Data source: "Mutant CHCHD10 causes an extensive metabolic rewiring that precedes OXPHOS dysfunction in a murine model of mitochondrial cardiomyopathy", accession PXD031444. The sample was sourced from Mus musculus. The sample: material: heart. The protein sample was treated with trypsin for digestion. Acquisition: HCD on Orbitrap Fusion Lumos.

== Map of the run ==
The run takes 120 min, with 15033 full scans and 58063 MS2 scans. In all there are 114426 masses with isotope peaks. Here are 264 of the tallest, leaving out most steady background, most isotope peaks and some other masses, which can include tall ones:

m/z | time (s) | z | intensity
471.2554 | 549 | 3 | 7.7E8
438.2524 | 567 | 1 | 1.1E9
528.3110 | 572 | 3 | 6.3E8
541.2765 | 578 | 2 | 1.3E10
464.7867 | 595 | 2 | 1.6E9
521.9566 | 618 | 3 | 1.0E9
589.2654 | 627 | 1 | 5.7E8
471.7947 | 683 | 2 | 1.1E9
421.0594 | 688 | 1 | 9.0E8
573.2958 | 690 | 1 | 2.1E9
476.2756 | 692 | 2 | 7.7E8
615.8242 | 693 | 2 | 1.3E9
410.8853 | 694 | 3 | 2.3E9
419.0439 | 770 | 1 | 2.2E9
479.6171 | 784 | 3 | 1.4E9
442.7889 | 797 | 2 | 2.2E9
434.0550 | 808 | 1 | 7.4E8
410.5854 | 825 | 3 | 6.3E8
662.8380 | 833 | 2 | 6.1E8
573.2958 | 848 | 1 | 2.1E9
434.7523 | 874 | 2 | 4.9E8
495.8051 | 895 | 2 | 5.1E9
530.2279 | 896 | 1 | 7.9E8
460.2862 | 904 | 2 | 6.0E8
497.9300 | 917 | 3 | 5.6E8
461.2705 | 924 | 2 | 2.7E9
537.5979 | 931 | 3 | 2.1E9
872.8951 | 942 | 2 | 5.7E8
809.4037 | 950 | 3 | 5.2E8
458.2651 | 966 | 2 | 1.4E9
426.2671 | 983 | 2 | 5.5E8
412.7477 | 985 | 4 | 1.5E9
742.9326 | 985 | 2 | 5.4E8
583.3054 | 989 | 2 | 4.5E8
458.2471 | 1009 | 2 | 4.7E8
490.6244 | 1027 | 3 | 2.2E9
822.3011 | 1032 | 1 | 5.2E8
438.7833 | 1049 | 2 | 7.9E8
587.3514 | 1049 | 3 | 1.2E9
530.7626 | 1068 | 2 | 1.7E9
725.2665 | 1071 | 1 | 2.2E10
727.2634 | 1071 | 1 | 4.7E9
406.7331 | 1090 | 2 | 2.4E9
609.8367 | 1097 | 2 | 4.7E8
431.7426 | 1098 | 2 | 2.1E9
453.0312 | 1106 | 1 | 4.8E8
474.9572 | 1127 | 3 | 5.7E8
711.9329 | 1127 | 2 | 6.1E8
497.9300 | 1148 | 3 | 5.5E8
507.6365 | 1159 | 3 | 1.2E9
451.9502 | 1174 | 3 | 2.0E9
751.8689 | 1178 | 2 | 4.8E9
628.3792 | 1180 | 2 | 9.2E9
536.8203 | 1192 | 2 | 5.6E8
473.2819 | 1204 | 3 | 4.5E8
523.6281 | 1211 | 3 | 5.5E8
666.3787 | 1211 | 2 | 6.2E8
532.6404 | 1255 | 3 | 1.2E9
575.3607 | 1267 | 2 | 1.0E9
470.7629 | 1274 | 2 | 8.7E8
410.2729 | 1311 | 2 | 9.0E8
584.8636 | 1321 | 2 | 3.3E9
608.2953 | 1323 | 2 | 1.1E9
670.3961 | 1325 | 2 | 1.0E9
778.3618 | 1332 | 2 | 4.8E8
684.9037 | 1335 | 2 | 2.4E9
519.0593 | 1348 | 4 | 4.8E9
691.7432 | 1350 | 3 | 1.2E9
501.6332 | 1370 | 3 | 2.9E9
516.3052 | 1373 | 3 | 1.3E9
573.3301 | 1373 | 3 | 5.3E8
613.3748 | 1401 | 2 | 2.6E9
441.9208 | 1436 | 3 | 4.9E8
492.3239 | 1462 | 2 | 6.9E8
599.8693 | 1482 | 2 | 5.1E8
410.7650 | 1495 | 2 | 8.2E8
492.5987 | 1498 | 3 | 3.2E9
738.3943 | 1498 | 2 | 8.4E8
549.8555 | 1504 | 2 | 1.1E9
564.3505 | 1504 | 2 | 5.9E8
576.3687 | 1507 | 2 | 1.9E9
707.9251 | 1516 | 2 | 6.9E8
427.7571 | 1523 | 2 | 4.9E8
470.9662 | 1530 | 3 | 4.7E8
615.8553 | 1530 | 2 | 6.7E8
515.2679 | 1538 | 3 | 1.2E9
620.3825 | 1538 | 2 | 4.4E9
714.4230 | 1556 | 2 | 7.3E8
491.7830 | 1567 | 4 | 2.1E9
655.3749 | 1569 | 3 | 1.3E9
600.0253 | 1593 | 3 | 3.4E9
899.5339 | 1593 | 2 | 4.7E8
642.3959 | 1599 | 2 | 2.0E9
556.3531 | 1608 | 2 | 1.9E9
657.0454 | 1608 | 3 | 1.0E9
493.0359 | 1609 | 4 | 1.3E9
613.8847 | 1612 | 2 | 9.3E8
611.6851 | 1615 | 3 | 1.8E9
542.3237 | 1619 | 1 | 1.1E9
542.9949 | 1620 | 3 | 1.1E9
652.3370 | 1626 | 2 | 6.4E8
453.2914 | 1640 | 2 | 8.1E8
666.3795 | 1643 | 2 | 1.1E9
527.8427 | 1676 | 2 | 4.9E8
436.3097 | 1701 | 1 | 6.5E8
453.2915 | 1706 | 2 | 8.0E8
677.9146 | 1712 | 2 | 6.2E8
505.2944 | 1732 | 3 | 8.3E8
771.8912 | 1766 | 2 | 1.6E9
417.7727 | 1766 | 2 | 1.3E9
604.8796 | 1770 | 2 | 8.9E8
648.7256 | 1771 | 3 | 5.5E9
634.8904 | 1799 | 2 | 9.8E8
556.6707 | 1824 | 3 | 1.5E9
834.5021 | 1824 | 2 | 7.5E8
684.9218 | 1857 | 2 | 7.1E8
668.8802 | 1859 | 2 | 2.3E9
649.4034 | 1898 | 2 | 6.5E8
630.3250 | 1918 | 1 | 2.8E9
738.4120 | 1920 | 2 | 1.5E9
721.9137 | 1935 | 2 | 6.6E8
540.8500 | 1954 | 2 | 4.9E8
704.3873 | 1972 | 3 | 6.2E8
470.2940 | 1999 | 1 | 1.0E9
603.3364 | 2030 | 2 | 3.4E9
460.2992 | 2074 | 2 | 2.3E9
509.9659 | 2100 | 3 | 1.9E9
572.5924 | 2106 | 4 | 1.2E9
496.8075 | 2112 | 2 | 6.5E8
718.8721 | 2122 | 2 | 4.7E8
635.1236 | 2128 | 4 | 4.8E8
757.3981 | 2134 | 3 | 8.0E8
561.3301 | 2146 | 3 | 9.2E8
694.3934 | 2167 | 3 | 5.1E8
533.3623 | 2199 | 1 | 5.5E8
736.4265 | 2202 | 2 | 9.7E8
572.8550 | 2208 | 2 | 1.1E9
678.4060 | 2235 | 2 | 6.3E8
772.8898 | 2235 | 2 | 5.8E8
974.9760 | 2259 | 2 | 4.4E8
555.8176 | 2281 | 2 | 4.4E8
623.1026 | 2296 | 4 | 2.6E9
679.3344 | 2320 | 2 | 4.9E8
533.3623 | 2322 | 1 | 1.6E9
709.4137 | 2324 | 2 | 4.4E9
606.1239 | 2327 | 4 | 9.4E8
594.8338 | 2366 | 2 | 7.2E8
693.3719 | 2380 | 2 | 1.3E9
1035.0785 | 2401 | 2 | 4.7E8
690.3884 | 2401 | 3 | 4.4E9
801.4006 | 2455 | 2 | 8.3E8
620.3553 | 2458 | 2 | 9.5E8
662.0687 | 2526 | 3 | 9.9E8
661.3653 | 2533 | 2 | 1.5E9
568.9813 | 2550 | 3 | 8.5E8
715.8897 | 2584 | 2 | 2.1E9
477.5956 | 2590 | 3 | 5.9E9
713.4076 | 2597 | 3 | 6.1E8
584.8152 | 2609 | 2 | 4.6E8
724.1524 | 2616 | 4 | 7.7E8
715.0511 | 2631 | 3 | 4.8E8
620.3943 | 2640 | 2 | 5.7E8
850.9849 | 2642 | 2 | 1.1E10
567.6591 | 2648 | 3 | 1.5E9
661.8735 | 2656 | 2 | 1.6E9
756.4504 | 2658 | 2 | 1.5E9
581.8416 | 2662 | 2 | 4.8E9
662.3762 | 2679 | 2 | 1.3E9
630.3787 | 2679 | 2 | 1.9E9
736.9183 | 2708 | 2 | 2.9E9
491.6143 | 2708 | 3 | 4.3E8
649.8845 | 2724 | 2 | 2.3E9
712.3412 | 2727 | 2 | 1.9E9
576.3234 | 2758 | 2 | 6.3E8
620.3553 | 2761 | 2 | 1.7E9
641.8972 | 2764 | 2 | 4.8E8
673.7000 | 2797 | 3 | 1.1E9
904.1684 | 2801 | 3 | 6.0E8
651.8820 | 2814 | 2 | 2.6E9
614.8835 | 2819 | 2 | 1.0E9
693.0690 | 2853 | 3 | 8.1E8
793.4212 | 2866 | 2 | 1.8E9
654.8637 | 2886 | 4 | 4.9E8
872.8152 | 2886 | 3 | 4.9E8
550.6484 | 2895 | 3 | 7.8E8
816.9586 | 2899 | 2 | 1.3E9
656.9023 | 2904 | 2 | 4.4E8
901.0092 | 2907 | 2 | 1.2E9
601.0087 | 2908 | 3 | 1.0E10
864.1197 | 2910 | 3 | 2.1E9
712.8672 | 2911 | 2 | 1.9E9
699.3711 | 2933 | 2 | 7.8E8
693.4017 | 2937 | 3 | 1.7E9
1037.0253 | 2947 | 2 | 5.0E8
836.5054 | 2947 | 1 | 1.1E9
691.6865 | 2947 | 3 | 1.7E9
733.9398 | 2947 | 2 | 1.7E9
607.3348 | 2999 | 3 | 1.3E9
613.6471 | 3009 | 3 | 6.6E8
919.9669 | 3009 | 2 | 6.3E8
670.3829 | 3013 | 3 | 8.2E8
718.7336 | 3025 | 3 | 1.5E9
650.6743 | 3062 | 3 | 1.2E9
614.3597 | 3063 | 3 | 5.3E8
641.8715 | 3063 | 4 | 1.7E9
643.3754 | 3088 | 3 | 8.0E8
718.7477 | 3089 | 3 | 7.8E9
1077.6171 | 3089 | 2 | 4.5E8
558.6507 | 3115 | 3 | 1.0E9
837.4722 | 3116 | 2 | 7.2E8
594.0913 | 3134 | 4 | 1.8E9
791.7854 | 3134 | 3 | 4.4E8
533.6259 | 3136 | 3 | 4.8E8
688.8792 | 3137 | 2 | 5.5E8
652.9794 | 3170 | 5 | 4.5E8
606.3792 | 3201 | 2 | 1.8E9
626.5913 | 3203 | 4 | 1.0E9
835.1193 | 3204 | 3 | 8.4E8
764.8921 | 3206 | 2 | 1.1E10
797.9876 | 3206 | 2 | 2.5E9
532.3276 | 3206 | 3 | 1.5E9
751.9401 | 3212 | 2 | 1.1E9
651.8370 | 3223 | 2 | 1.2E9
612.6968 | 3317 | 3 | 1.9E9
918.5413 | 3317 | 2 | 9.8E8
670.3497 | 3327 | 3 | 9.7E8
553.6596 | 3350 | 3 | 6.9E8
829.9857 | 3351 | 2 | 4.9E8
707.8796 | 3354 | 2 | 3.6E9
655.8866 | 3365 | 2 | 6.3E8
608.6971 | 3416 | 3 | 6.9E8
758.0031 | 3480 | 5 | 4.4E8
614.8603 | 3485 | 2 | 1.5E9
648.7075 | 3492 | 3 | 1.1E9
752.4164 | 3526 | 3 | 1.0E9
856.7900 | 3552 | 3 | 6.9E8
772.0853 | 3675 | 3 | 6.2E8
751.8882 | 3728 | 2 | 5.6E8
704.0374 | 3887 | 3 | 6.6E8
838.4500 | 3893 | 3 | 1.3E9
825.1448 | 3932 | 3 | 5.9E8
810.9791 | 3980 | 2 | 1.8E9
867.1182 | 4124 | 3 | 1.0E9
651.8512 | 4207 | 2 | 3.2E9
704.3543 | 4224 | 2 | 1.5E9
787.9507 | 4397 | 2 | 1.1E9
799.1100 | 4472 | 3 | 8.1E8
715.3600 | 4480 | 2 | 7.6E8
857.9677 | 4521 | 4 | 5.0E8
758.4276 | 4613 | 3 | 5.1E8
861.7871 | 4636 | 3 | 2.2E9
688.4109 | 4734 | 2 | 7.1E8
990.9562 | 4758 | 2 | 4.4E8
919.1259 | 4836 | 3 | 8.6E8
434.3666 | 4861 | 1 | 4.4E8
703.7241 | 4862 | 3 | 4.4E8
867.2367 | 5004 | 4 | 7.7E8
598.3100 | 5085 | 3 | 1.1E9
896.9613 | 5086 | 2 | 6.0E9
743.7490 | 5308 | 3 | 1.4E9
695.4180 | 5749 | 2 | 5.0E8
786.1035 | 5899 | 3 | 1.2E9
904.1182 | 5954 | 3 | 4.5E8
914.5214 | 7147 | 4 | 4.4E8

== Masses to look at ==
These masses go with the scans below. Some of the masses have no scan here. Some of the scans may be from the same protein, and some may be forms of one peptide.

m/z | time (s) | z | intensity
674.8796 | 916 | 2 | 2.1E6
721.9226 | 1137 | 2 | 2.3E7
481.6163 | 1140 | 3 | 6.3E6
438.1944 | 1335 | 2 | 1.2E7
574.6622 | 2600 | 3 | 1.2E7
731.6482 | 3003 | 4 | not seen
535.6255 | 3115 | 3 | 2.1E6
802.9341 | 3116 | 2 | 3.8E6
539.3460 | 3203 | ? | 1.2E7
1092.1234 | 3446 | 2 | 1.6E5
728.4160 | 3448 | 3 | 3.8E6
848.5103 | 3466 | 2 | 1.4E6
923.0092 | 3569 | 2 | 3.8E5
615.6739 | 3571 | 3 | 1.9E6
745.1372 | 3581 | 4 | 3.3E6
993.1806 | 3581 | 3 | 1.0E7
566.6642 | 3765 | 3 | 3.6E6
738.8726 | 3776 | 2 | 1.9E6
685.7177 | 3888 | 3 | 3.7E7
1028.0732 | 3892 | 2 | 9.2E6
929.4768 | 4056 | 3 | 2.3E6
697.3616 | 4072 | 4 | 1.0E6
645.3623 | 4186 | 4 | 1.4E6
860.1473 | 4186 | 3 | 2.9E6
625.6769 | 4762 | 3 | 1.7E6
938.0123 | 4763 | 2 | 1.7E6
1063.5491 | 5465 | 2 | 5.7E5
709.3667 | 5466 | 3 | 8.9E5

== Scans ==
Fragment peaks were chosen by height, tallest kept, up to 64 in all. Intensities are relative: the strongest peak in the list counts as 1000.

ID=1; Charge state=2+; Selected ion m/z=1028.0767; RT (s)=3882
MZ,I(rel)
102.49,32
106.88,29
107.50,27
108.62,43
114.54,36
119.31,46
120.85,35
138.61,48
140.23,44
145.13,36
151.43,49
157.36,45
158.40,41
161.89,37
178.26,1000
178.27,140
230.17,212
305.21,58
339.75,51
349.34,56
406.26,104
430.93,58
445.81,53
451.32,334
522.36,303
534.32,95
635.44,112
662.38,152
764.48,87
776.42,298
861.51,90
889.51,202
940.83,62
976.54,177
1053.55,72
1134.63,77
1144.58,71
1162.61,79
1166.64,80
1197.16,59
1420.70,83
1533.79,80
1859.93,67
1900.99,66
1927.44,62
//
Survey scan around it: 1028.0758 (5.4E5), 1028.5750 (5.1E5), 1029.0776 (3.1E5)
Annotation: 451.32 [y1 +K(tmtpro)] | 522.36 [y2 +A] | 635.44 [y3 +I] | 764.48 [y4 +E] | 1166.64 [y7 +SWE] | 406.26 [b1 +(tmtpro)-T] | 534.32 [b2 +Q] | 662.38 [b3 +Q] | 776.42 [b4 +N] | 889.51 [b5 +L] | 976.54 [b6 +S] | 1162.61 [b7 +W] | 1420.70 [b9 +EE] | 1533.79 [b10 +I] | 861.51 [a5] | 1134.63 [a7] | 305.21 [cleaved tag]
First choice: (tmtpro)-TQQNLSWEEIAK(tmtpro)
Match probability: 99%
Close rivals: nothing close

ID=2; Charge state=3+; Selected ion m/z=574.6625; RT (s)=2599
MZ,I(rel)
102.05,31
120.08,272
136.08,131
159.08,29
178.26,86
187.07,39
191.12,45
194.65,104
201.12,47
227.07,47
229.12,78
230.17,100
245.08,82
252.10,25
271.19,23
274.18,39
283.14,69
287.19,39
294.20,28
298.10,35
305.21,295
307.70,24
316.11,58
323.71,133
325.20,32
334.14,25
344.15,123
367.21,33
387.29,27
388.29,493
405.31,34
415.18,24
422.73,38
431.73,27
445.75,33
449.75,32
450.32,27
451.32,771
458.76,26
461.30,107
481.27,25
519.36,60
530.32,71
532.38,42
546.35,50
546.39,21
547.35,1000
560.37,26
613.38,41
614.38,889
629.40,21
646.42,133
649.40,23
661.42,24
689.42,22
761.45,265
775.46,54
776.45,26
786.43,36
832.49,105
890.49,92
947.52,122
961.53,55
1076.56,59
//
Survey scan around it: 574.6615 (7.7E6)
Annotation: 451.32 [y1 +K(tmtpro)] | 689.42 [y3 +TH] | 776.45 [y4 +S] | 890.49 [y5 +N] | 445.75 [y5^2+] | 947.52 [y6 +G] | 546.35 [b3 +(tmtpro)-ALG] | 775.46 [b5 +TQ] | 832.49 [b6 +G] | 629.40 [b4-H2O] | 305.21 [cleaved tag]
First choice: (tmtpro)-ALGTQGNSTHK(tmtpro)
Match probability: 90%
Close rivals: nothing close

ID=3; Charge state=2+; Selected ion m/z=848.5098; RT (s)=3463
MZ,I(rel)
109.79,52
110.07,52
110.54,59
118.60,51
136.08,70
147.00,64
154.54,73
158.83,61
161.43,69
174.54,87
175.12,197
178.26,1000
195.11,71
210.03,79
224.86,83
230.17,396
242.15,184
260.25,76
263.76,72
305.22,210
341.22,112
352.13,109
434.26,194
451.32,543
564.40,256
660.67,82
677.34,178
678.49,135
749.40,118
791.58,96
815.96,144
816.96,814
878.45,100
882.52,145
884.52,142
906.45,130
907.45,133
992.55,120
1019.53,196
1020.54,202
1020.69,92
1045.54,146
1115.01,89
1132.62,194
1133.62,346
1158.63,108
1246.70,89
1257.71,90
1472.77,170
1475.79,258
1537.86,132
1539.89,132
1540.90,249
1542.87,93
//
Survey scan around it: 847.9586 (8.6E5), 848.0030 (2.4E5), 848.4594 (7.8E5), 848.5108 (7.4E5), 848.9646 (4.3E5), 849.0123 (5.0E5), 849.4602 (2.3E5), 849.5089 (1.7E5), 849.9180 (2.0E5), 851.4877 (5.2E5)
Annotation: 451.32 [y1 +K(tmtpro)] | 564.40 [y2 +L] | 434.26 [b1 +(tmtpro)-E] | 677.34 [b3 +QD] | 906.45 [b5 +QT] | 1019.53 [b6 +L] | 1132.62 [b7 +L] | 878.45 [a5] | 305.22 [cleaved tag] | 907.45 [b5 isotope] | 1020.54 [b6 isotope]
First choice: (tmtpro)-EQDQTLLLK(tmtpro)
Match probability: 85%
Close rivals: nothing close

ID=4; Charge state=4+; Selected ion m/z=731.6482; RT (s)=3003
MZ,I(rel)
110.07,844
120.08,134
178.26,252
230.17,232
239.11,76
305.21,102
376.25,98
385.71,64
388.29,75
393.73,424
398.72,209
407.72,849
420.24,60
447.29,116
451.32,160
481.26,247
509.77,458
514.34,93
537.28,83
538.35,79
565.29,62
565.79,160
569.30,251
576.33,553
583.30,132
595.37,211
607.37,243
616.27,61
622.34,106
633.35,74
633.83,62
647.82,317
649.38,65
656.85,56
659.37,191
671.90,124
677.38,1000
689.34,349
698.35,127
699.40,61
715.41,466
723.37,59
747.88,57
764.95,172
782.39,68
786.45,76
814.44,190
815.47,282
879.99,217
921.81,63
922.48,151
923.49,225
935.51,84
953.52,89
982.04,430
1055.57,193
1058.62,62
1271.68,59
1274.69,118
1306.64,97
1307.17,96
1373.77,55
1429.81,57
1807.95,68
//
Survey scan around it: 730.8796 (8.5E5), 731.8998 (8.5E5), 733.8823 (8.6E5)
Annotation: 451.32 [y1 +K(tmtpro)] | 538.35 [y2 +S] | 595.37 [y3 +G] | 514.34 [y4^2+ +K(tmtpro)] | 607.37 [y6^2+ +GE] | 671.90 [y7^2+ +E] | 1429.81 [y8 +S] | 715.41 [y8^2+] | 764.95 [y9^2+ +V] | 815.47 [y10^2+ +T] | 879.99 [y11^2+ +E] | 953.52 [y12^2+ +F] | 982.04 [y13^2+ +G] | 1055.57 [y14^2+ +F] | 376.25 [b1 +(tmtpro)-A] | 447.29 [b2 +A] | 576.33 [b3 +E] | 677.38 [b4 +T] | 814.44 [b5 +H] | 407.72 [b5^2+] | 481.26 [b6^2+ +F] | 509.77 [b7^2+ +G] | 583.30 [b8^2+ +F] | 647.82 [b9^2+ +E] | 698.35 [b10^2+ +T] | 747.88 [b11^2+ +V] | 659.37 [b4-H2O] | 398.72 [b5-H2O^2+] | 689.34 [b10-H2O^2+] | 782.39 [b12-H2O^2+] | 649.38 [a4] | 786.45 [a5] | 239.11 [TH internal] | 110.07 [imm. H] | 120.08 [imm. F] | 305.21 [cleaved tag]
First choice: (tmtpro)-AAETHFGFETVSEGEK(tmtpro)GSK(tmtpro)
Match probability: 99%
Close rivals: nothing close

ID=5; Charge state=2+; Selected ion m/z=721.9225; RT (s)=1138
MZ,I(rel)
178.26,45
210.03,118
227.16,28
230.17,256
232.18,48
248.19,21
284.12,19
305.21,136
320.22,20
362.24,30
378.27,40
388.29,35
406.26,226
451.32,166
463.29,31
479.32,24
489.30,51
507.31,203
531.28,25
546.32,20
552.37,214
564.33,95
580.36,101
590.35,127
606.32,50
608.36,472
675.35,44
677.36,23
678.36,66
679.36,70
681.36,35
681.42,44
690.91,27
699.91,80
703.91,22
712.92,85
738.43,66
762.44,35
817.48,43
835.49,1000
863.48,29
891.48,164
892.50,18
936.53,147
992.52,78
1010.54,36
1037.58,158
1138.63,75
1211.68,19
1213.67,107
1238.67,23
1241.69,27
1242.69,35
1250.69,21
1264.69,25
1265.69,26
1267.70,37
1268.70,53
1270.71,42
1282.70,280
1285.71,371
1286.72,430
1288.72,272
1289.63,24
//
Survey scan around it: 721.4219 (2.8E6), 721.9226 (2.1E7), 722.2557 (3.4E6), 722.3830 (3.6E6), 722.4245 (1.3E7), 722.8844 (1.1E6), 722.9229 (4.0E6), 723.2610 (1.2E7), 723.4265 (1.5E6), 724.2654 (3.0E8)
Annotation: 451.32 [y1 +K(tmtpro)] | 552.37 [y2 +T] | 738.43 [y4 +GE] | 835.49 [y5 +P] | 936.53 [y6 +T] | 1037.58 [y7 +T] | 406.26 [b1 +(tmtpro)-T] | 507.31 [b2 +T] | 608.36 [b3 +T] | 762.44 [b5 +PG] | 891.48 [b6 +E] | 992.52 [b7 +T] | 817.48 [y5-H2O] | 489.30 [b2-H2O] | 590.35 [b3-H2O] | 378.27 [a1] | 479.32 [a2] | 580.36 [a3] | 863.48 [a6] | 712.92 [prec-H2O^2+] | 284.12 [PGE internal] | 305.21 [cleaved tag]
First choice: (tmtpro)-TTTPGETK(tmtpro)
Match probability: 99%
Close rivals: nothing close

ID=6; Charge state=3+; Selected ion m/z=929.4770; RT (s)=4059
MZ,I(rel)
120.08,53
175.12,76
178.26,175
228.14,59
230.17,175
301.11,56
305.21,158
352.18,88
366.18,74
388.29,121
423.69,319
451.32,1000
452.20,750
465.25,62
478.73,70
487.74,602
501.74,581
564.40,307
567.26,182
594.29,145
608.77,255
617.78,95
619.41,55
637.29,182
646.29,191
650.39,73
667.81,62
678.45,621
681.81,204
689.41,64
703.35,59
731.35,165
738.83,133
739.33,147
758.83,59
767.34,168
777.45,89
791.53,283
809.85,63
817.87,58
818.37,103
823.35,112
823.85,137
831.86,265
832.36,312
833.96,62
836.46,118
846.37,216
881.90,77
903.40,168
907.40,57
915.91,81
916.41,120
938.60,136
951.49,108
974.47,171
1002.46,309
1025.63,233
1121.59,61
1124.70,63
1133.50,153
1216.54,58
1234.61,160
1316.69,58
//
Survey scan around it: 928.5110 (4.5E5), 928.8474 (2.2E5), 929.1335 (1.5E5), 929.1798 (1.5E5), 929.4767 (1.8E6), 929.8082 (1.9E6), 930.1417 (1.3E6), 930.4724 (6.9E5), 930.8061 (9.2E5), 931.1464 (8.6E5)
Annotation: 451.32 [y1 +K(tmtpro)] | 564.40 [y2 +I] | 678.45 [y3 +N] | 791.53 [y4 +I] | 938.60 [y5 +F] | 1025.63 [y6 +S] | 1124.70 [y7 +V] | 465.25 [b1 +(tmtpro)-C(cam)] | 594.29 [b2 +E] | 731.35 [b3 +H] | 366.18 [b3^2+] | 846.37 [b4 +D] | 423.69 [b4^2+] | 903.40 [b5 +G] | 452.20 [b5^2+] | 1002.46 [b6 +V] | 501.74 [b6^2+] | 1133.50 [b7 +M] | 567.26 [b7^2+] | 617.78 [b8^2+ +T] | 646.29 [b9^2+ +G] | 681.81 [b10^2+ +A] | 738.83 [b11^2+ +N] | 767.34 [b12^2+ +G] | 831.86 [b13^2+ +E] | 1216.54 [b8-H2O] | 608.77 [b8-H2O^2+] | 637.29 [b9-H2O^2+] | 758.83 [b12-NH3^2+] | 823.35 [b13-NH3^2+] | 915.91 [b15-H2O^2+] | 916.41 [b15-NH3^2+] | 703.35 [a3] | 974.47 [a6] | 228.14 [IN internal] | 301.11 [NGE internal] | 120.08 [imm. F] | 305.21 [cleaved tag] | 739.33 [b11^2+ isotope] | 823.85 [b13-NH3^2+ isotope] | 832.36 [b13^2+ isotope]
First choice: (tmtpro)-C(cam)EHDGVMTGANGEVSFINIK(tmtpro)
Match probability: 99%
Close rivals: nothing close

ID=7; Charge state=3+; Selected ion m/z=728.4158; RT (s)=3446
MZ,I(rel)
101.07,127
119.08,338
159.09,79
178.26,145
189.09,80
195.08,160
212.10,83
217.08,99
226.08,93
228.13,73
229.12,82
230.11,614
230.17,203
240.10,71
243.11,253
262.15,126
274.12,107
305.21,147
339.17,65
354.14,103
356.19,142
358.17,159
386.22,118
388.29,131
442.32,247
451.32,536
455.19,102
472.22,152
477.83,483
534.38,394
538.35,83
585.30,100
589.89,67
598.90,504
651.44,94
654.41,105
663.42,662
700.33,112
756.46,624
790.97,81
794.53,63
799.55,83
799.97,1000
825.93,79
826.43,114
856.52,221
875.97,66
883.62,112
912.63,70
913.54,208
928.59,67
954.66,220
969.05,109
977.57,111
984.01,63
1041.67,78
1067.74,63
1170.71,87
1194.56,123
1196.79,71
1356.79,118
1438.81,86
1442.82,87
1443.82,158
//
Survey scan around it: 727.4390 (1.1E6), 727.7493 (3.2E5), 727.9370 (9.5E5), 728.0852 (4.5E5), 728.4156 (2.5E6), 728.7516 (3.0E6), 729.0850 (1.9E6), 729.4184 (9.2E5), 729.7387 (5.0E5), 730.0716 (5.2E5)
Annotation: 451.32 [y1 +K(tmtpro)] | 883.62 [y2 +K(tmtpro)] | 442.32 [y2^2+] | 954.66 [y3 +A] | 477.83 [y3^2+] | 1067.74 [y4 +I] | 534.38 [y4^2+] | 1196.79 [y5 +E] | 598.90 [y5^2+] | 663.42 [y6^2+ +E] | 756.46 [y7^2+ +W] | 799.97 [y8^2+ +S] | 856.52 [y9^2+ +L] | 913.54 [y10^2+ +N] | 977.57 [y11^2+ +Q] | 230.11 [b2 +TQ] | 358.17 [b3 +Q] | 472.22 [b4 +N] | 585.30 [b5 +L] | 589.89 [y5-H2O^2+] | 654.41 [y6-H2O^2+] | 790.97 [y8-H2O^2+] | 969.05 [y11-NH3^2+] | 212.10 [b2-H2O] | 455.19 [b4-NH3] | 228.13 [NL internal] | 243.11 [QN internal] | 274.12 [SW internal] | 356.19 [QNL internal] | 101.07 [imm. Q] | 159.09 [imm. W] | 305.21 [cleaved tag]
First choice: TQQNLSWEEIAK(tmtpro)K(tmtpro)
Match probability: 99%
Close rivals: nothing close

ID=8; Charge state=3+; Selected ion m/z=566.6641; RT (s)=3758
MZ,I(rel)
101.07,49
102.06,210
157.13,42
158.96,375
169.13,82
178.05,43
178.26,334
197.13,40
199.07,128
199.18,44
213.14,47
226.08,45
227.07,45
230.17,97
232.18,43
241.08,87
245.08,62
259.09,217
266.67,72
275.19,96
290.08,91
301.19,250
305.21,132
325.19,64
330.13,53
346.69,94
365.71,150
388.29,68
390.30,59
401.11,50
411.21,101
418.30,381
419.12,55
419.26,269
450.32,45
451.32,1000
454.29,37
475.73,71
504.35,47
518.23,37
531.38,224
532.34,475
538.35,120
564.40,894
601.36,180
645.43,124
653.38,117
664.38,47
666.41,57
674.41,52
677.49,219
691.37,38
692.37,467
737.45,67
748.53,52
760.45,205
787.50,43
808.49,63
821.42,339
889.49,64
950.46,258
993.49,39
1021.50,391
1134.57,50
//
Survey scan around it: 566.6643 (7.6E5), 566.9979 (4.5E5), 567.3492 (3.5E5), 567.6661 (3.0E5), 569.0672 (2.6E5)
Annotation: 451.32 [y1 +K(tmtpro)] | 564.40 [y2 +L] | 677.49 [y3 +L] | 748.53 [y4 +A] | 419.26 [b1 +(tmtpro)-N] | 532.34 [b2 +L] | 692.37 [b3 +C(cam)] | 821.42 [b4 +E] | 950.46 [b5 +E] | 1021.50 [b6 +A] | 1134.57 [b7 +L] | 504.35 [a2] | 664.38 [a3] | 993.49 [a6] | 241.08 [EE-H2O internal] | 259.09 [EE internal] | 290.08 [C(cam)E internal] | 330.13 [EEA internal] | 401.11 [C(cam)EE-H2O internal] | 419.12 [C(cam)EE internal] | 102.06 [imm. E] | 305.21 [cleaved tag]
First choice: (tmtpro)-NLC(cam)EEALLK(tmtpro)
Match probability: 99%
Close rivals: nothing close

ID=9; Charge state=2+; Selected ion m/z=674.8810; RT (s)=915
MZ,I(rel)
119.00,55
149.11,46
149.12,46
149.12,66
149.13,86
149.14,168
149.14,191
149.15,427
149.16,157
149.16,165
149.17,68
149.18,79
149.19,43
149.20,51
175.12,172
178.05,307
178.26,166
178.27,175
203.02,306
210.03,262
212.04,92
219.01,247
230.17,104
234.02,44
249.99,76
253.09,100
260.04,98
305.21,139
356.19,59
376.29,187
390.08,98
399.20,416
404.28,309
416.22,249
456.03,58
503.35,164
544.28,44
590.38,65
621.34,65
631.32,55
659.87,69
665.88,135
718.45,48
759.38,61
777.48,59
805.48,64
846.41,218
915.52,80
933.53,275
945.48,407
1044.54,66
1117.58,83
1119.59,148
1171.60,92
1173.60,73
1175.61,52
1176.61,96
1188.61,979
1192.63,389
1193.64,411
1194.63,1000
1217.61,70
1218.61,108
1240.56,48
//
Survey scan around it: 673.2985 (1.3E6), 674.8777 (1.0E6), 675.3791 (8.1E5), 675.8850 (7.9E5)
Annotation: 175.12 [y1 +R] | 416.22 [y4 +PGS] | 544.28 [y5 +Q] | 631.32 [y6 +S] | 759.38 [y7 +Q] | 846.41 [y8 +S] | 945.48 [y9 +V] | 404.28 [b1 +(tmtpro)-V] | 503.35 [b2 +V] | 590.38 [b3 +S] | 718.45 [b4 +Q] | 805.48 [b5 +S] | 933.53 [b6 +Q] | 399.20 [y4-NH3] | 915.52 [b6-H2O] | 376.29 [a1] | 777.48 [a5] | 665.88 [prec-H2O^2+] | 305.21 [cleaved tag]
First choice: (tmtpro)-VVSQSQPGSR
Match probability: 99%
Close rivals: nothing close

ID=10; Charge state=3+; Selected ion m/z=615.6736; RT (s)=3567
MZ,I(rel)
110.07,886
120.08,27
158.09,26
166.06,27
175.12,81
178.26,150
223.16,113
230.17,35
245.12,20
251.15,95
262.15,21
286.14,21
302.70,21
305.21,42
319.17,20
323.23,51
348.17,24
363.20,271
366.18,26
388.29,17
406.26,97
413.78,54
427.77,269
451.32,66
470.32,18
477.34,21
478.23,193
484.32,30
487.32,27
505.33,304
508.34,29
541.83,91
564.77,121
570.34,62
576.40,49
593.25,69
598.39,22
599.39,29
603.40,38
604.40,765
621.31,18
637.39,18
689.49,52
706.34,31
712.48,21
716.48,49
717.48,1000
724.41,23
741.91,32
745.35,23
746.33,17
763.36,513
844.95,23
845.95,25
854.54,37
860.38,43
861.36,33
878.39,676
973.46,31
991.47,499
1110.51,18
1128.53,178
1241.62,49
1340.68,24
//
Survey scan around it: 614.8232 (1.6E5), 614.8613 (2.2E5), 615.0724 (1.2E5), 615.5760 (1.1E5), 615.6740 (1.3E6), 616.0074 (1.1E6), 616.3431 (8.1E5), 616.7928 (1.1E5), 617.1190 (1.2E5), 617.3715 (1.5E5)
Annotation: 175.12 [y1 +R] | 262.15 [y2 +S] | 363.20 [y3 +T] | 478.23 [y4 +D] | 593.25 [y5 +D] | 706.34 [y6 +L] | 763.36 [y7 +G] | 878.39 [y8 +D] | 991.47 [y9 +I] | 1128.53 [y10 +H] | 564.77 [y10^2+] | 1241.62 [y11 +L] | 621.31 [y11^2+] | 1340.68 [y12 +V] | 406.26 [b1 +(tmtpro)-T] | 505.33 [b2 +V] | 604.40 [b3 +V] | 717.48 [b4 +L] | 854.54 [b5 +H] | 427.77 [b5^2+] | 484.32 [b6^2+ +I] | 541.83 [b7^2+ +D] | 570.34 [b8^2+ +G] | 741.91 [b11^2+ +LDD] | 158.09 [y1-NH3] | 245.12 [y2-NH3] | 745.35 [y7-H2O] | 746.33 [y7-NH3] | 860.38 [y8-H2O] | 861.36 [y8-NH3] | 973.46 [y9-H2O] | 1110.51 [y10-H2O] | 487.32 [b2-H2O] | 477.34 [a2] | 576.40 [a3] | 689.49 [a4] | 223.16 [LH-CO internal] | 251.15 [LH internal] | 286.14 [IDG internal] | 366.18 [HID internal] | 110.07 [imm. H] | 305.21 [cleaved tag]
First choice: (tmtpro)-TVVLHIDGLDDTSR
Match probability: 99%
Close rivals: nothing close

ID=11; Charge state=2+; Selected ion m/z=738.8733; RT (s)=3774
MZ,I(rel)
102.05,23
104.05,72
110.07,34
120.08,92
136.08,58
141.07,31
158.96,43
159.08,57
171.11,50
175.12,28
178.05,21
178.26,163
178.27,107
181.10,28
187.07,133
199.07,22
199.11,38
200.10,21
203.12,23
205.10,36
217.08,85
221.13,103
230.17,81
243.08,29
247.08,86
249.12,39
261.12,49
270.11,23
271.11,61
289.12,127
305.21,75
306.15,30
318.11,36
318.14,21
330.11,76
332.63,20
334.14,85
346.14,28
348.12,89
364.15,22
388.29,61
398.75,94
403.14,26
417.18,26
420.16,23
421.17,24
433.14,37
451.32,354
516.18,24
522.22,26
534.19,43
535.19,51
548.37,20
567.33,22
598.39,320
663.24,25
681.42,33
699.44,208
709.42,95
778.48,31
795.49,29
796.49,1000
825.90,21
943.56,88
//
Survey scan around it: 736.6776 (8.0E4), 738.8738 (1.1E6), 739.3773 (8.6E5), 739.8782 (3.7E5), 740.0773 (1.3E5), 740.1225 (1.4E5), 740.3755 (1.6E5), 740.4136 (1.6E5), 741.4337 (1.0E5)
Annotation: 451.32 [y1 +K(tmtpro)] | 598.39 [y2 +F] | 699.44 [y3 +T] | 796.49 [y4 +P] | 943.56 [y5 +F] | 187.07 [b2 +GE] | 318.11 [b3 +M] | 433.14 [b4 +D] | 534.19 [b5 +T] | 681.42 [y3-H2O] | 778.48 [y4-H2O] | 516.18 [b5-H2O] | 663.24 [b6-H2O] | 159.08 [a2] | 171.11 [PT-CO internal] | 181.10 [PT-H2O internal] | 199.07 [DT-H2O internal] | 199.11 [PT internal] | 217.08 [DT internal] | 221.13 [TF-CO internal] | 247.08 [MD internal] | 249.12 [TF internal] | 330.11 [MDT-H2O internal] | 346.14 [DTF-H2O internal] | 348.12 [MDT internal] | 364.15 [DTF internal] | 102.05 [imm. E] | 104.05 [imm. M] | 120.08 [imm. F] | 305.21 [cleaved tag]
First choice: GEMDTFPTFK(tmtpro)
Match probability: 99%
Close rivals: nothing close

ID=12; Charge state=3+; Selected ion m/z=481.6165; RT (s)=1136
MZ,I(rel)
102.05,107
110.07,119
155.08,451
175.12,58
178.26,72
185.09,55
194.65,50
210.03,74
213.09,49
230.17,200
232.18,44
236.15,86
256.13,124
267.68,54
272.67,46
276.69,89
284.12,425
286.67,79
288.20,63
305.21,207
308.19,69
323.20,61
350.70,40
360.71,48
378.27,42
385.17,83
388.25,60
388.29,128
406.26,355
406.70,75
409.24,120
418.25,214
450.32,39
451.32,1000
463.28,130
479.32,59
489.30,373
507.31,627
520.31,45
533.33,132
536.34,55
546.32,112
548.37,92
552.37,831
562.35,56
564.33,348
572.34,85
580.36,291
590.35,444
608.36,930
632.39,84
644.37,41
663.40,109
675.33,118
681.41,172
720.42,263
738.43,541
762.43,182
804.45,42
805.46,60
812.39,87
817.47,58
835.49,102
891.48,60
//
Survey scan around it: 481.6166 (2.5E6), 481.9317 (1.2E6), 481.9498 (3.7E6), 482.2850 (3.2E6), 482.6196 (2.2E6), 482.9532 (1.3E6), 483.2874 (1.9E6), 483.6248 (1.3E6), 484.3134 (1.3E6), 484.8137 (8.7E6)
Same neutral mass as scan 5, at another charge and at about the same time. The peaks in common include scan 5's b2, b3, b5, b6, y1, y2, y4 and y5.
Annotation: 451.32 [y1 +K(tmtpro)] | 552.37 [y2 +T] | 276.69 [y2^2+] | 681.41 [y3 +E] | 738.43 [y4 +G] | 835.49 [y5 +P] | 418.25 [y5^2+] | 406.26 [b1 +(tmtpro)-T] | 507.31 [b2 +T] | 608.36 [b3 +T] | 762.43 [b5 +PG] | 891.48 [b6 +E] | 267.68 [y2-H2O^2+] | 663.40 [y3-H2O] | 720.42 [y4-H2O] | 360.71 [y4-H2O^2+] | 817.47 [y5-H2O] | 409.24 [y5-H2O^2+] | 489.30 [b2-H2O] | 590.35 [b3-H2O] | 378.27 [a1] | 479.32 [a2] | 580.36 [a3] | 155.08 [PG internal] | 256.13 [TPG internal] | 284.12 [PGE internal] | 385.17 [TPGE internal] | 102.05 [imm. E] | 305.21 [cleaved tag]
First choice: (tmtpro)-TTTPGETK(tmtpro)
Match probability: 99%
Close rivals: nothing close

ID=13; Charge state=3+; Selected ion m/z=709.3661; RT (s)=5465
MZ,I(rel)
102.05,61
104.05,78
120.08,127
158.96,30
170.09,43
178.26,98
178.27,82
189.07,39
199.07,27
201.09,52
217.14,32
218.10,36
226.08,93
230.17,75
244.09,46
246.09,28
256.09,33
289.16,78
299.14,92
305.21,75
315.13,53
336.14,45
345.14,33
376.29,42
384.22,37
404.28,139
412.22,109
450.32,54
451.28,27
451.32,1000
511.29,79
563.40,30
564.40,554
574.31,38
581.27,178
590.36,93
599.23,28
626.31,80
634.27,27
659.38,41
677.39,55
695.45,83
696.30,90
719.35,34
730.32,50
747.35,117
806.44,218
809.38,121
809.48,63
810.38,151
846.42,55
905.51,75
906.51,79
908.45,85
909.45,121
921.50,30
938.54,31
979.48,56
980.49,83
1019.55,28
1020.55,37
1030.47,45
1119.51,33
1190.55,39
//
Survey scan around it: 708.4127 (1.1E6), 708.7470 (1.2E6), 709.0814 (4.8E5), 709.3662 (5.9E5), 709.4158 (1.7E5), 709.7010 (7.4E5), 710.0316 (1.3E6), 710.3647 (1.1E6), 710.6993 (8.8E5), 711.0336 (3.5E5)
Annotation: 289.16 [y2 +NR] | 581.27 [y4 +YE] | 696.30 [y5 +D] | 809.38 [y6 +L] | 908.45 [y7 +V] | 979.48 [y8 +A] | 404.28 [b1 +(tmtpro)-V] | 590.36 [b2 +W] | 677.39 [b3 +S] | 806.44 [b4 +E] | 905.51 [b5 +V] | 1019.55 [b6 +N] | 659.38 [b3-H2O] | 376.29 [a1] | 102.05 [imm. E] | 305.21 [cleaved tag] | 906.51 [b5 isotope]
First choice: (tmtpro)-VWSEVNQAVLDYENR
Match probability: 99%
Close rivals: nothing close

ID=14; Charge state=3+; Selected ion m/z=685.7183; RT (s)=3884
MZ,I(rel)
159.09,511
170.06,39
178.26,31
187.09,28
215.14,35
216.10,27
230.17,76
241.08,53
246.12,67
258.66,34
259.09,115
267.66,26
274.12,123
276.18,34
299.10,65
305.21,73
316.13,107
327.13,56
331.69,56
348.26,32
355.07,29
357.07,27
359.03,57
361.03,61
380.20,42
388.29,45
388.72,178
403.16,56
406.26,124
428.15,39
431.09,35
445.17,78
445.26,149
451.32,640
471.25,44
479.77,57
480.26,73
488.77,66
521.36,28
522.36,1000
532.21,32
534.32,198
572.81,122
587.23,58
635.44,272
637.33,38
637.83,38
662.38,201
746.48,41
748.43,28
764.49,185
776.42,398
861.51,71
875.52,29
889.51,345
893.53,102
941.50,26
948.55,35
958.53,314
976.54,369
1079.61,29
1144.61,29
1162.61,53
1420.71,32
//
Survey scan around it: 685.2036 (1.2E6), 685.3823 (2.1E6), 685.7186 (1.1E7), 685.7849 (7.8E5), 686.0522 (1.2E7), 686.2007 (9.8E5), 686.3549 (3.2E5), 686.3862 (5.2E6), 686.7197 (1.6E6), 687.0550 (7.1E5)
Same neutral mass as scan 1, in a different charge state and at about the same time. Shared peaks include scan 1's b5, b6, b7, b9, y1, y2, y3 and y4.
Annotation: 451.32 [y1 +K(tmtpro)] | 522.36 [y2 +A] | 635.44 [y3 +I] | 764.49 [y4 +E] | 893.53 [y5 +E] | 1079.61 [y6 +W] | 406.26 [b1 +(tmtpro)-T] | 534.32 [b2 +Q] | 662.38 [b3 +Q] | 776.42 [b4 +N] | 889.51 [b5 +L] | 976.54 [b6 +S] | 1162.61 [b7 +W] | 1420.71 [b9 +EE] | 746.48 [y4-H2O] | 875.52 [y5-H2O] | 958.53 [b6-H2O] | 1144.61 [b7-H2O] | 748.43 [a4] | 861.51 [a5] | 948.55 [a6] | 241.08 [EE-H2O internal] | 246.12 [SW-CO internal] | 259.09 [EE internal] | 274.12 [SW internal] | 316.13 [WE internal] | 403.16 [SWE internal] | 445.17 [WEE internal] | 532.21 [SWEE internal] | 159.09 [imm. W] | 305.21 [cleaved tag]
First choice: (tmtpro)-TQQNLSWEEIAK(tmtpro)
Match probability: 99%
Close rivals: nothing close

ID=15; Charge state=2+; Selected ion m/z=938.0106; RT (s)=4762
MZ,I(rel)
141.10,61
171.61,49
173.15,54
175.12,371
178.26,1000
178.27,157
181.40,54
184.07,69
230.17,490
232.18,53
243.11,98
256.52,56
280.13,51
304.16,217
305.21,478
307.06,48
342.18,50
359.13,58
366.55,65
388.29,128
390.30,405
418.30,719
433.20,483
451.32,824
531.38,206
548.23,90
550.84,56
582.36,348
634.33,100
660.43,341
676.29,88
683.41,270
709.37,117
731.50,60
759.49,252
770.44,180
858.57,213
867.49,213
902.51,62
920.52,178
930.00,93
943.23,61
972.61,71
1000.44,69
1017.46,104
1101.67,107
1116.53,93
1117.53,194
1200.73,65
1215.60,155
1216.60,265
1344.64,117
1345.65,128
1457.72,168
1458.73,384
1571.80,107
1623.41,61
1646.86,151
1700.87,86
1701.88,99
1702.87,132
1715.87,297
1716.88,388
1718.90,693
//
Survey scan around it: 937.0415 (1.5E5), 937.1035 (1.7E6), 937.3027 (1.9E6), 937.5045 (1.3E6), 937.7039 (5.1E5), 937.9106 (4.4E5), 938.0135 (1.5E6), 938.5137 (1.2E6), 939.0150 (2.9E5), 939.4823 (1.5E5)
Annotation: 175.12 [y1 +R] | 304.16 [y2 +E] | 433.20 [y3 +E] | 548.23 [y4 +D] | 676.29 [y5 +Q] | 1017.46 [y8 +NQV] | 1116.53 [y9 +V] | 1215.60 [y10 +V] | 1344.64 [y11 +E] | 1457.72 [y12 +L] | 418.30 [b1 +(tmtpro)-I] | 531.38 [b2 +L] | 660.43 [b3 +E] | 759.49 [b4 +V] | 858.57 [b5 +V] | 972.61 [b6 +N] | 1000.44 [y8-NH3] | 390.30 [a1] | 731.50 [a4] | 342.18 [VNQ internal] | 305.21 [cleaved tag] | 1345.65 [y11 isotope]
First choice: (tmtpro)-ILEVVNQVQDEER
Match probability: 99%
Close rivals: nothing close

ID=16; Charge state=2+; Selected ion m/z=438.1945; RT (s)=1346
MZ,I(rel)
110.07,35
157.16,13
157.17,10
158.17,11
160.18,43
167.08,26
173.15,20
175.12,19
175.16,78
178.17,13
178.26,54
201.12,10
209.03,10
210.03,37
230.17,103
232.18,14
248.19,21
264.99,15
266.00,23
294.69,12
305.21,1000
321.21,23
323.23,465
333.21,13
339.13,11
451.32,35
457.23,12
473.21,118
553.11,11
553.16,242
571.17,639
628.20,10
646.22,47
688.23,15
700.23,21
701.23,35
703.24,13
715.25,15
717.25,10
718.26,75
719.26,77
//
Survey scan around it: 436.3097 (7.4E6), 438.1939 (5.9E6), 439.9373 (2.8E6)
Annotation: -
First choice: not identified

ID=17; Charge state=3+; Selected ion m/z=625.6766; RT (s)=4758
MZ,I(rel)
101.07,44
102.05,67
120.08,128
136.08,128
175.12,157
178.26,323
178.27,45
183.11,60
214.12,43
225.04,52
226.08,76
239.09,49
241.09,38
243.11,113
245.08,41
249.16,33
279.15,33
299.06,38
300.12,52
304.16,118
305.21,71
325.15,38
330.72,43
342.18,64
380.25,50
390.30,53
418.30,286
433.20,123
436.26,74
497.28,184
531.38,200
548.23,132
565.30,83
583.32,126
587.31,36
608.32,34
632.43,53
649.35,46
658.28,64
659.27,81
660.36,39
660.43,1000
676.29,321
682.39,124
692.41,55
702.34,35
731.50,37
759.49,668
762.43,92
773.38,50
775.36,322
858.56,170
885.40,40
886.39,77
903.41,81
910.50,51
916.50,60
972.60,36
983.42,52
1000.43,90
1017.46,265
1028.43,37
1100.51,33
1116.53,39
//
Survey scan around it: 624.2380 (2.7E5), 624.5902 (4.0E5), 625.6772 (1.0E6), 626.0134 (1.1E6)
Same neutral mass as scan 15, at another charge and at about the same time. Recurring here: scan 15's b6, y1, y2, y3, y4, y5, y8 and y9.
Annotation: 175.12 [y1 +R] | 304.16 [y2 +E] | 433.20 [y3 +E] | 548.23 [y4 +D] | 676.29 [y5 +Q] | 775.36 [y6 +V] | 903.41 [y7 +Q] | 1017.46 [y8 +N] | 1116.53 [y9 +V] | 418.30 [b1 +(tmtpro)-I] | 531.38 [b2 +L] | 660.43 [b3 +E] | 759.49 [b4 +V] | 858.56 [b5 +V] | 972.60 [b6 +N] | 658.28 [y5-H2O] | 659.27 [y5-NH3] | 885.40 [y7-H2O] | 886.39 [y7-NH3] | 1000.43 [y8-NH3] | 390.30 [a1] | 632.43 [a3] | 731.50 [a4] | 214.12 [VN internal] | 243.11 [NQ internal] | 245.08 [DE internal] | 342.18 [VNQ internal] | 101.07 [imm. Q] | 102.05 [imm. E] | 305.21 [cleaved tag]
First choice: (tmtpro)-ILEVVNQVQDEER
Match probability: 99%
Close rivals: nothing close

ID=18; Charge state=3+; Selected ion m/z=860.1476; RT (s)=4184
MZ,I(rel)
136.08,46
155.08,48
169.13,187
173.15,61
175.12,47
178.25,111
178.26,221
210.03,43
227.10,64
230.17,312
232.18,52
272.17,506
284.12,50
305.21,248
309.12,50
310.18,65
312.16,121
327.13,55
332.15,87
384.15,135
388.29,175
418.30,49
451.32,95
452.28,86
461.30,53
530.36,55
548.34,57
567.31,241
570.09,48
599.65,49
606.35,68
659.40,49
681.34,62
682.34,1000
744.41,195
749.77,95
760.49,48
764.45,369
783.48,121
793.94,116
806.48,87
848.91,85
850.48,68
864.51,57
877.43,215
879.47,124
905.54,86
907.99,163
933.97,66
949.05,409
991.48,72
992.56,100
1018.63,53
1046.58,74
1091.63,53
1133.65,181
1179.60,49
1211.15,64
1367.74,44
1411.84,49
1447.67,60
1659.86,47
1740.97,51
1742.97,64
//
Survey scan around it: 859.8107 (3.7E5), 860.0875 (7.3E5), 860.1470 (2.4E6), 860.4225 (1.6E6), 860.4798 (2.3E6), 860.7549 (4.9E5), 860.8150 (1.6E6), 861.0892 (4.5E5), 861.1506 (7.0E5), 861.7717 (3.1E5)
Annotation: 332.15 [y3 +PQ(deam)S] | 764.45 [y4 +K(tmtpro)] | 879.47 [y5 +D] | 992.56 [y6 +I] | 1091.63 [y7 +V] | 1367.74 [y9 +FE] | 949.05 [y11^2+ +PK(tmtpro)] | 452.28 [b1 +(tmtpro)-F] | 567.31 [b2 +D] | 682.34 [b3 +D] | 606.35 [b5^2+ +PK(tmtpro)] | 744.41 [b7^2+ +FE] | 793.94 [b8^2+ +V] | 850.48 [b9^2+ +I] | 907.99 [b10^2+ +D] | 659.40 [K(tmtpro)PQ(deam) internal] | 760.49 [VIDK(tmtpro) internal] | 806.48 [PK(tmtpro)FE internal] | 905.54 [PK(tmtpro)FEV internal] | 1018.63 [PK(tmtpro)FEVI internal] | 305.21 [cleaved tag]
First choice: (tmtpro)-FDDPK(tmtpro)FEVIDK(tmtpro)PQ(deam)S
Match probability: 95%
Close rivals: nothing close

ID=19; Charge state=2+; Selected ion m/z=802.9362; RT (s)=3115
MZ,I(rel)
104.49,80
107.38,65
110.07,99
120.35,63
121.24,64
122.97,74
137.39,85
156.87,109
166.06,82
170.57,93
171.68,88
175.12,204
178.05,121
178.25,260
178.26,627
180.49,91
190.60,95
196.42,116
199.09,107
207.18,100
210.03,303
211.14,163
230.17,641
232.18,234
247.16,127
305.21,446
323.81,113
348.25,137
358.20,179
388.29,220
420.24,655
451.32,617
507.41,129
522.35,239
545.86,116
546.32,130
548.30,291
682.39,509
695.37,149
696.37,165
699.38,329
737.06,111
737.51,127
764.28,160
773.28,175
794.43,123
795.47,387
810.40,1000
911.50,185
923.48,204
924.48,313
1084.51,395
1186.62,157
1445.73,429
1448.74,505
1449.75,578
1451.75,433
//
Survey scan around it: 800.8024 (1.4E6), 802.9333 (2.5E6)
Annotation: 451.32 [y1 +K(tmtpro)] | 522.35 [y2 +A] | 682.39 [y3 +C(cam)] | 795.47 [y4 +I] | 420.24 [b1 +(tmtpro)-D] | 548.30 [b2 +Q] | 695.37 [b3 +F] | 810.40 [b4 +D] | 923.48 [b5 +I] | 794.43 [prec-NH3^2+] | 305.21 [cleaved tag]
First choice: (tmtpro)-DQFDIC(cam)AK(tmtpro)
Match probability: 99%
Close rivals: nothing close

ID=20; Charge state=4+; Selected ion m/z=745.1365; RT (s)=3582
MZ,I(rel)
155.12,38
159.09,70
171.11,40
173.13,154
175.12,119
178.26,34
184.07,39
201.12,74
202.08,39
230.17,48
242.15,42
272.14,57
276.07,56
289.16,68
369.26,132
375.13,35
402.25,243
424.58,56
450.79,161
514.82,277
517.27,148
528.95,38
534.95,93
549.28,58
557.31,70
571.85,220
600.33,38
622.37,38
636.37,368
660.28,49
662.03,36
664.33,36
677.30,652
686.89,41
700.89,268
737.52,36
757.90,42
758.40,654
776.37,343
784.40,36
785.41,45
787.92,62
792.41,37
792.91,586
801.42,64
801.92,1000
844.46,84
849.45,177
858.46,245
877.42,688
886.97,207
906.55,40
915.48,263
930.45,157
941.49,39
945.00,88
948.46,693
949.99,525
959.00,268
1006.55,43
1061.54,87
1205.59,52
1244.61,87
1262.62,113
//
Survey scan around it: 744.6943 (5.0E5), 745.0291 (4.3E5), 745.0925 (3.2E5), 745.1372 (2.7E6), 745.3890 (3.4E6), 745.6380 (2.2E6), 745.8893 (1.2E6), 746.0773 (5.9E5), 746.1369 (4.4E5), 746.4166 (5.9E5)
Annotation: 175.12 [y1 +R] | 289.16 [y2 +N] | 402.25 [y3 +I] | 517.27 [y4 +D] | 677.30 [y5 +C(cam)] | 776.37 [y6 +V] | 877.42 [y7 +T] | 948.46 [y8 +A] | 1061.54 [y9 +L] | 1205.59 [y11 +GS] | 1262.62 [y12 +G] | 737.52 [b1 +(tmtpro)-K(tmtpro)] | 369.26 [b1^2+] | 450.79 [b2^2+ +Y] | 514.82 [b3^2+ +Q] | 571.85 [b4^2+ +N] | 636.37 [b5^2+ +E] | 700.89 [b6^2+ +E] | 758.40 [b7^2+ +D] | 801.92 [b8^2+ +S] | 858.46 [b9^2+ +L] | 886.97 [b10^2+ +G] | 915.48 [b11^2+ +G] | 959.00 [b12^2+ +S] | 272.14 [y2-NH3] | 660.28 [y5-NH3] | 930.45 [y8-H2O] | 1244.61 [y12-H2O] | 792.91 [b8-H2O^2+] | 849.45 [b9-H2O^2+] | 949.99 [b12-H2O^2+] | 171.11 [LG internal] | 173.13 [SL-CO internal] | 184.07 [GGS-H2O internal] | 201.12 [SL internal] | 202.08 [GGS internal] | 276.07 [C(cam)D internal] | 375.13 [VC(cam)D internal]
First choice: (tmtpro)-K(tmtpro)YQNEEDSLGGSLATVC(cam)DINR
Match probability: 99%
Close rivals: nothing close

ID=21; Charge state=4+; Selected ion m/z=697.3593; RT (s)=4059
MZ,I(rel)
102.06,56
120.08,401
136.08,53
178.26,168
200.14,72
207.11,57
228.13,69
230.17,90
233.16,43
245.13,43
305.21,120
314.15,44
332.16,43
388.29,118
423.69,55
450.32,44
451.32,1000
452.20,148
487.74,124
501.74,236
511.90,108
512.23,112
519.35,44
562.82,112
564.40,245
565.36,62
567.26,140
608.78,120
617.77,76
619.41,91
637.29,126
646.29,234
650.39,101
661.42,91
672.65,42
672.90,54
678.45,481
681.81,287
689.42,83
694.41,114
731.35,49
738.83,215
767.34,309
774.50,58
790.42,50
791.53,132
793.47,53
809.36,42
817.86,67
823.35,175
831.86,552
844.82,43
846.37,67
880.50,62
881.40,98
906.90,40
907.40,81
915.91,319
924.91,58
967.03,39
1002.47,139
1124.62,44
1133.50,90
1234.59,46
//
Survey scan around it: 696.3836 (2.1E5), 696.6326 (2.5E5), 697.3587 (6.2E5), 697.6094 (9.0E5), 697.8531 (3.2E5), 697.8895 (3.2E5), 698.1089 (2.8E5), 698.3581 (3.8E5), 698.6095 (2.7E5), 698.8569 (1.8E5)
Same neutral mass as scan 6, in a different charge state and at about the same time. The peaks in common include scan 6's b10^2+, b11^2+, b12^2+, b13^2+, y1, y2, y3 and y4.
Annotation: 451.32 [y1 +K(tmtpro)] | 564.40 [y2 +I] | 678.45 [y3 +N] | 791.53 [y4 +I] | 731.35 [b3 +(tmtpro)-C(cam)EH] | 846.37 [b4 +D] | 423.69 [b4^2+] | 452.20 [b5^2+ +G] | 1002.47 [b6 +V] | 501.74 [b6^2+] | 1133.50 [b7 +M] | 567.26 [b7^2+] | 617.77 [b8^2+ +T] | 646.29 [b9^2+ +G] | 681.81 [b10^2+ +A] | 738.83 [b11^2+ +N] | 767.34 [b12^2+ +G] | 831.86 [b13^2+ +E] | 881.40 [b14^2+ +V] | 924.91 [b15^2+ +S] | 661.42 [y3-NH3] | 774.50 [y4-NH3] | 608.78 [b8-H2O^2+] | 637.29 [b9-H2O^2+] | 823.35 [b13-NH3^2+] | 915.91 [b15-H2O^2+] | 200.14 [IN-CO internal] | 228.13 [IN internal] | 102.06 [imm. E] | 120.08 [imm. F] | 305.21 [cleaved tag]
First choice: (tmtpro)-C(cam)EHDGVMTGANGEVSFINIK(tmtpro)
Match probability: 99%
Close rivals: nothing close

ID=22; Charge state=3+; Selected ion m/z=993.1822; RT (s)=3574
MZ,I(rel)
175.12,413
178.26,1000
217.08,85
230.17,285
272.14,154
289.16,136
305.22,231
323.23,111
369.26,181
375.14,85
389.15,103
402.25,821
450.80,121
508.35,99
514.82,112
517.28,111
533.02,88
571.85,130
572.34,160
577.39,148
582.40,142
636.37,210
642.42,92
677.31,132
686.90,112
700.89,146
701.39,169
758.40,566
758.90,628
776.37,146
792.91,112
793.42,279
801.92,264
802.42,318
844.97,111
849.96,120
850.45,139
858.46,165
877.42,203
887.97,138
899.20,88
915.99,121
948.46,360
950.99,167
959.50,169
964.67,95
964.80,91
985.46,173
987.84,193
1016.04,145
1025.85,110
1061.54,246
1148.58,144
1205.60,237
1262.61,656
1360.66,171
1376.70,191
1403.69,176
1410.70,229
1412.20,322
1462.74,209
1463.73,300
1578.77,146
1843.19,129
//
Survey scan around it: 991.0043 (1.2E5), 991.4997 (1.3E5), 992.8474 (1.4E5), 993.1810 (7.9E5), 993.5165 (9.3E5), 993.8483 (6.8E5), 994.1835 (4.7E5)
Same neutral mass as scan 20, at another charge and at about the same time. Shared peaks include scan 20's y4, y5, y6, y7, y8, y9, y11 and y12.
Annotation: 175.12 [y1 +R] | 289.16 [y2 +N] | 402.25 [y3 +I] | 517.28 [y4 +D] | 677.31 [y5 +C(cam)] | 776.37 [y6 +V] | 877.42 [y7 +T] | 948.46 [y8 +A] | 1061.54 [y9 +L] | 1148.58 [y10 +S] | 1205.60 [y11 +G] | 1262.61 [y12 +G] | 1462.74 [y14 +SL] | 369.26 [b1^2+ +(tmtpro)-K(tmtpro)] | 450.80 [b2^2+ +Y] | 514.82 [b3^2+ +Q] | 571.85 [b4^2+ +N] | 636.37 [b5^2+ +E] | 700.89 [b6^2+ +E] | 758.40 [b7^2+ +D] | 801.92 [b8^2+ +S] | 858.46 [b9^2+ +L] | 272.14 [y2-NH3] | 792.91 [b8-H2O^2+] | 375.14 [VC(cam)D internal] | 305.22 [cleaved tag] | 572.34 [b4^2+ isotope] | 701.39 [b6^2+ isotope] | 758.90 [b7^2+ isotope] | 802.42 [b8^2+ isotope] | 1463.73 [y14 isotope]
First choice: (tmtpro)-K(tmtpro)YQNEEDSLGGSLATVC(cam)DINR
Match probability: 99%
Close rivals: nothing close

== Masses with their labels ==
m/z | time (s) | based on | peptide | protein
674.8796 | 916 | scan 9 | (tmtpro)-VVSQSQPGSR | a variant or close relative of Clasp1
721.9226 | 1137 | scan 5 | (tmtpro)-TTTPGETK(tmtpro) | Armc1
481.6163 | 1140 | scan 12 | (tmtpro)-TTTPGETK(tmtpro) | Armc1
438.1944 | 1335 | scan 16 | unknown | -
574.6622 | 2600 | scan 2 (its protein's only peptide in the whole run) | (tmtpro)-ALGTQGNSTHK(tmtpro) | Fbxw9 (rests on one peptide)
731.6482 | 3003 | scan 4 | (tmtpro)-AAETHFGFETVSEGEK(tmtpro)GSK(tmtpro) | Coq5
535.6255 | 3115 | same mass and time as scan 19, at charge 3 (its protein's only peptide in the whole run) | (tmtpro)-DQFDIC(cam)AK(tmtpro) | Slc12a4 (rests on one peptide)
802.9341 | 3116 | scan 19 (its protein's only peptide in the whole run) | (tmtpro)-DQFDIC(cam)AK(tmtpro) | Slc12a4 (rests on one peptide)
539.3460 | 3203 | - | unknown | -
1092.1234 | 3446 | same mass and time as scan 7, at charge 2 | TQQNLSWEEIAK(tmtpro)K(tmtpro) | Coq5
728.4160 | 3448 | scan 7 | TQQNLSWEEIAK(tmtpro)K(tmtpro) | Coq5
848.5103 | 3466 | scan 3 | (tmtpro)-EQDQTLLLK(tmtpro) | Clasp1
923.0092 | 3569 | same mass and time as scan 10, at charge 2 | (tmtpro)-TVVLHIDGLDDTSR | Armc1
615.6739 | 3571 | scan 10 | (tmtpro)-TVVLHIDGLDDTSR | Armc1
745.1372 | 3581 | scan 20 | (tmtpro)-K(tmtpro)YQNEEDSLGGSLATVC(cam)DINR | Coq5
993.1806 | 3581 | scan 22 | (tmtpro)-K(tmtpro)YQNEEDSLGGSLATVC(cam)DINR | Coq5
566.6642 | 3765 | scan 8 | (tmtpro)-NLC(cam)EEALLK(tmtpro) | Armc1
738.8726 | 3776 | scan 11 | GEMDTFPTFK(tmtpro) | Atp5pf
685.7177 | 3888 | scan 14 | (tmtpro)-TQQNLSWEEIAK(tmtpro) | Coq5
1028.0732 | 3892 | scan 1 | (tmtpro)-TQQNLSWEEIAK(tmtpro) | Coq5
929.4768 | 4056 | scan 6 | (tmtpro)-C(cam)EHDGVMTGANGEVSFINIK(tmtpro) | Eif3d
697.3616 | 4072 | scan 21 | (tmtpro)-C(cam)EHDGVMTGANGEVSFINIK(tmtpro) | Eif3d
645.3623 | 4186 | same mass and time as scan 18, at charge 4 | (tmtpro)-FDDPK(tmtpro)FEVIDK(tmtpro)PQ(deam)S | Atp5pf
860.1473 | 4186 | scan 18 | (tmtpro)-FDDPK(tmtpro)FEVIDK(tmtpro)PQ(deam)S | Atp5pf
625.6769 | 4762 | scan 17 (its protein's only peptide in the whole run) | (tmtpro)-ILEVVNQVQDEER | Endod1 (rests on one peptide)
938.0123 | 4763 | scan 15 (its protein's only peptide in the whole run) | (tmtpro)-ILEVVNQVQDEER | Endod1 (rests on one peptide)
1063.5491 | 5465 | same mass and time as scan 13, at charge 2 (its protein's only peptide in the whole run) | (tmtpro)-VWSEVNQAVLDYENR | Gid8 (rests on one peptide)
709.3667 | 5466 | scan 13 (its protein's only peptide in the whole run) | (tmtpro)-VWSEVNQAVLDYENR | Gid8 (rests on one peptide)

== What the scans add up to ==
- Scans 1, 4, 7, 14, 20 and 22: 4 peptides of 2-methoxy-6-polyprenyl-1,4-benzoquinol methylase, mitochondrial (Coq5, Q9CXI0). These scans cover residues 49-67 and 142-174 of its 327 residues.
- Scans 3 and 9: 2 peptides of CLIP-associating protein 1 (Clasp1, Q80TV8) or of its close relatives.
- Scans 5, 8, 10 and 12: 3 peptides of Armadillo repeat-containing protein 1 (Armc1, Q9D7A8). These scans cover residues 93-100, 144-157 and 159-167 of its 282 residues.
- Scans 11 and 18: 2 peptides of ATP synthase peripheral stalk subunit F6, mitochondrial (Atp5pf, P97450). These scans cover residues 85-108 of its 108 residues.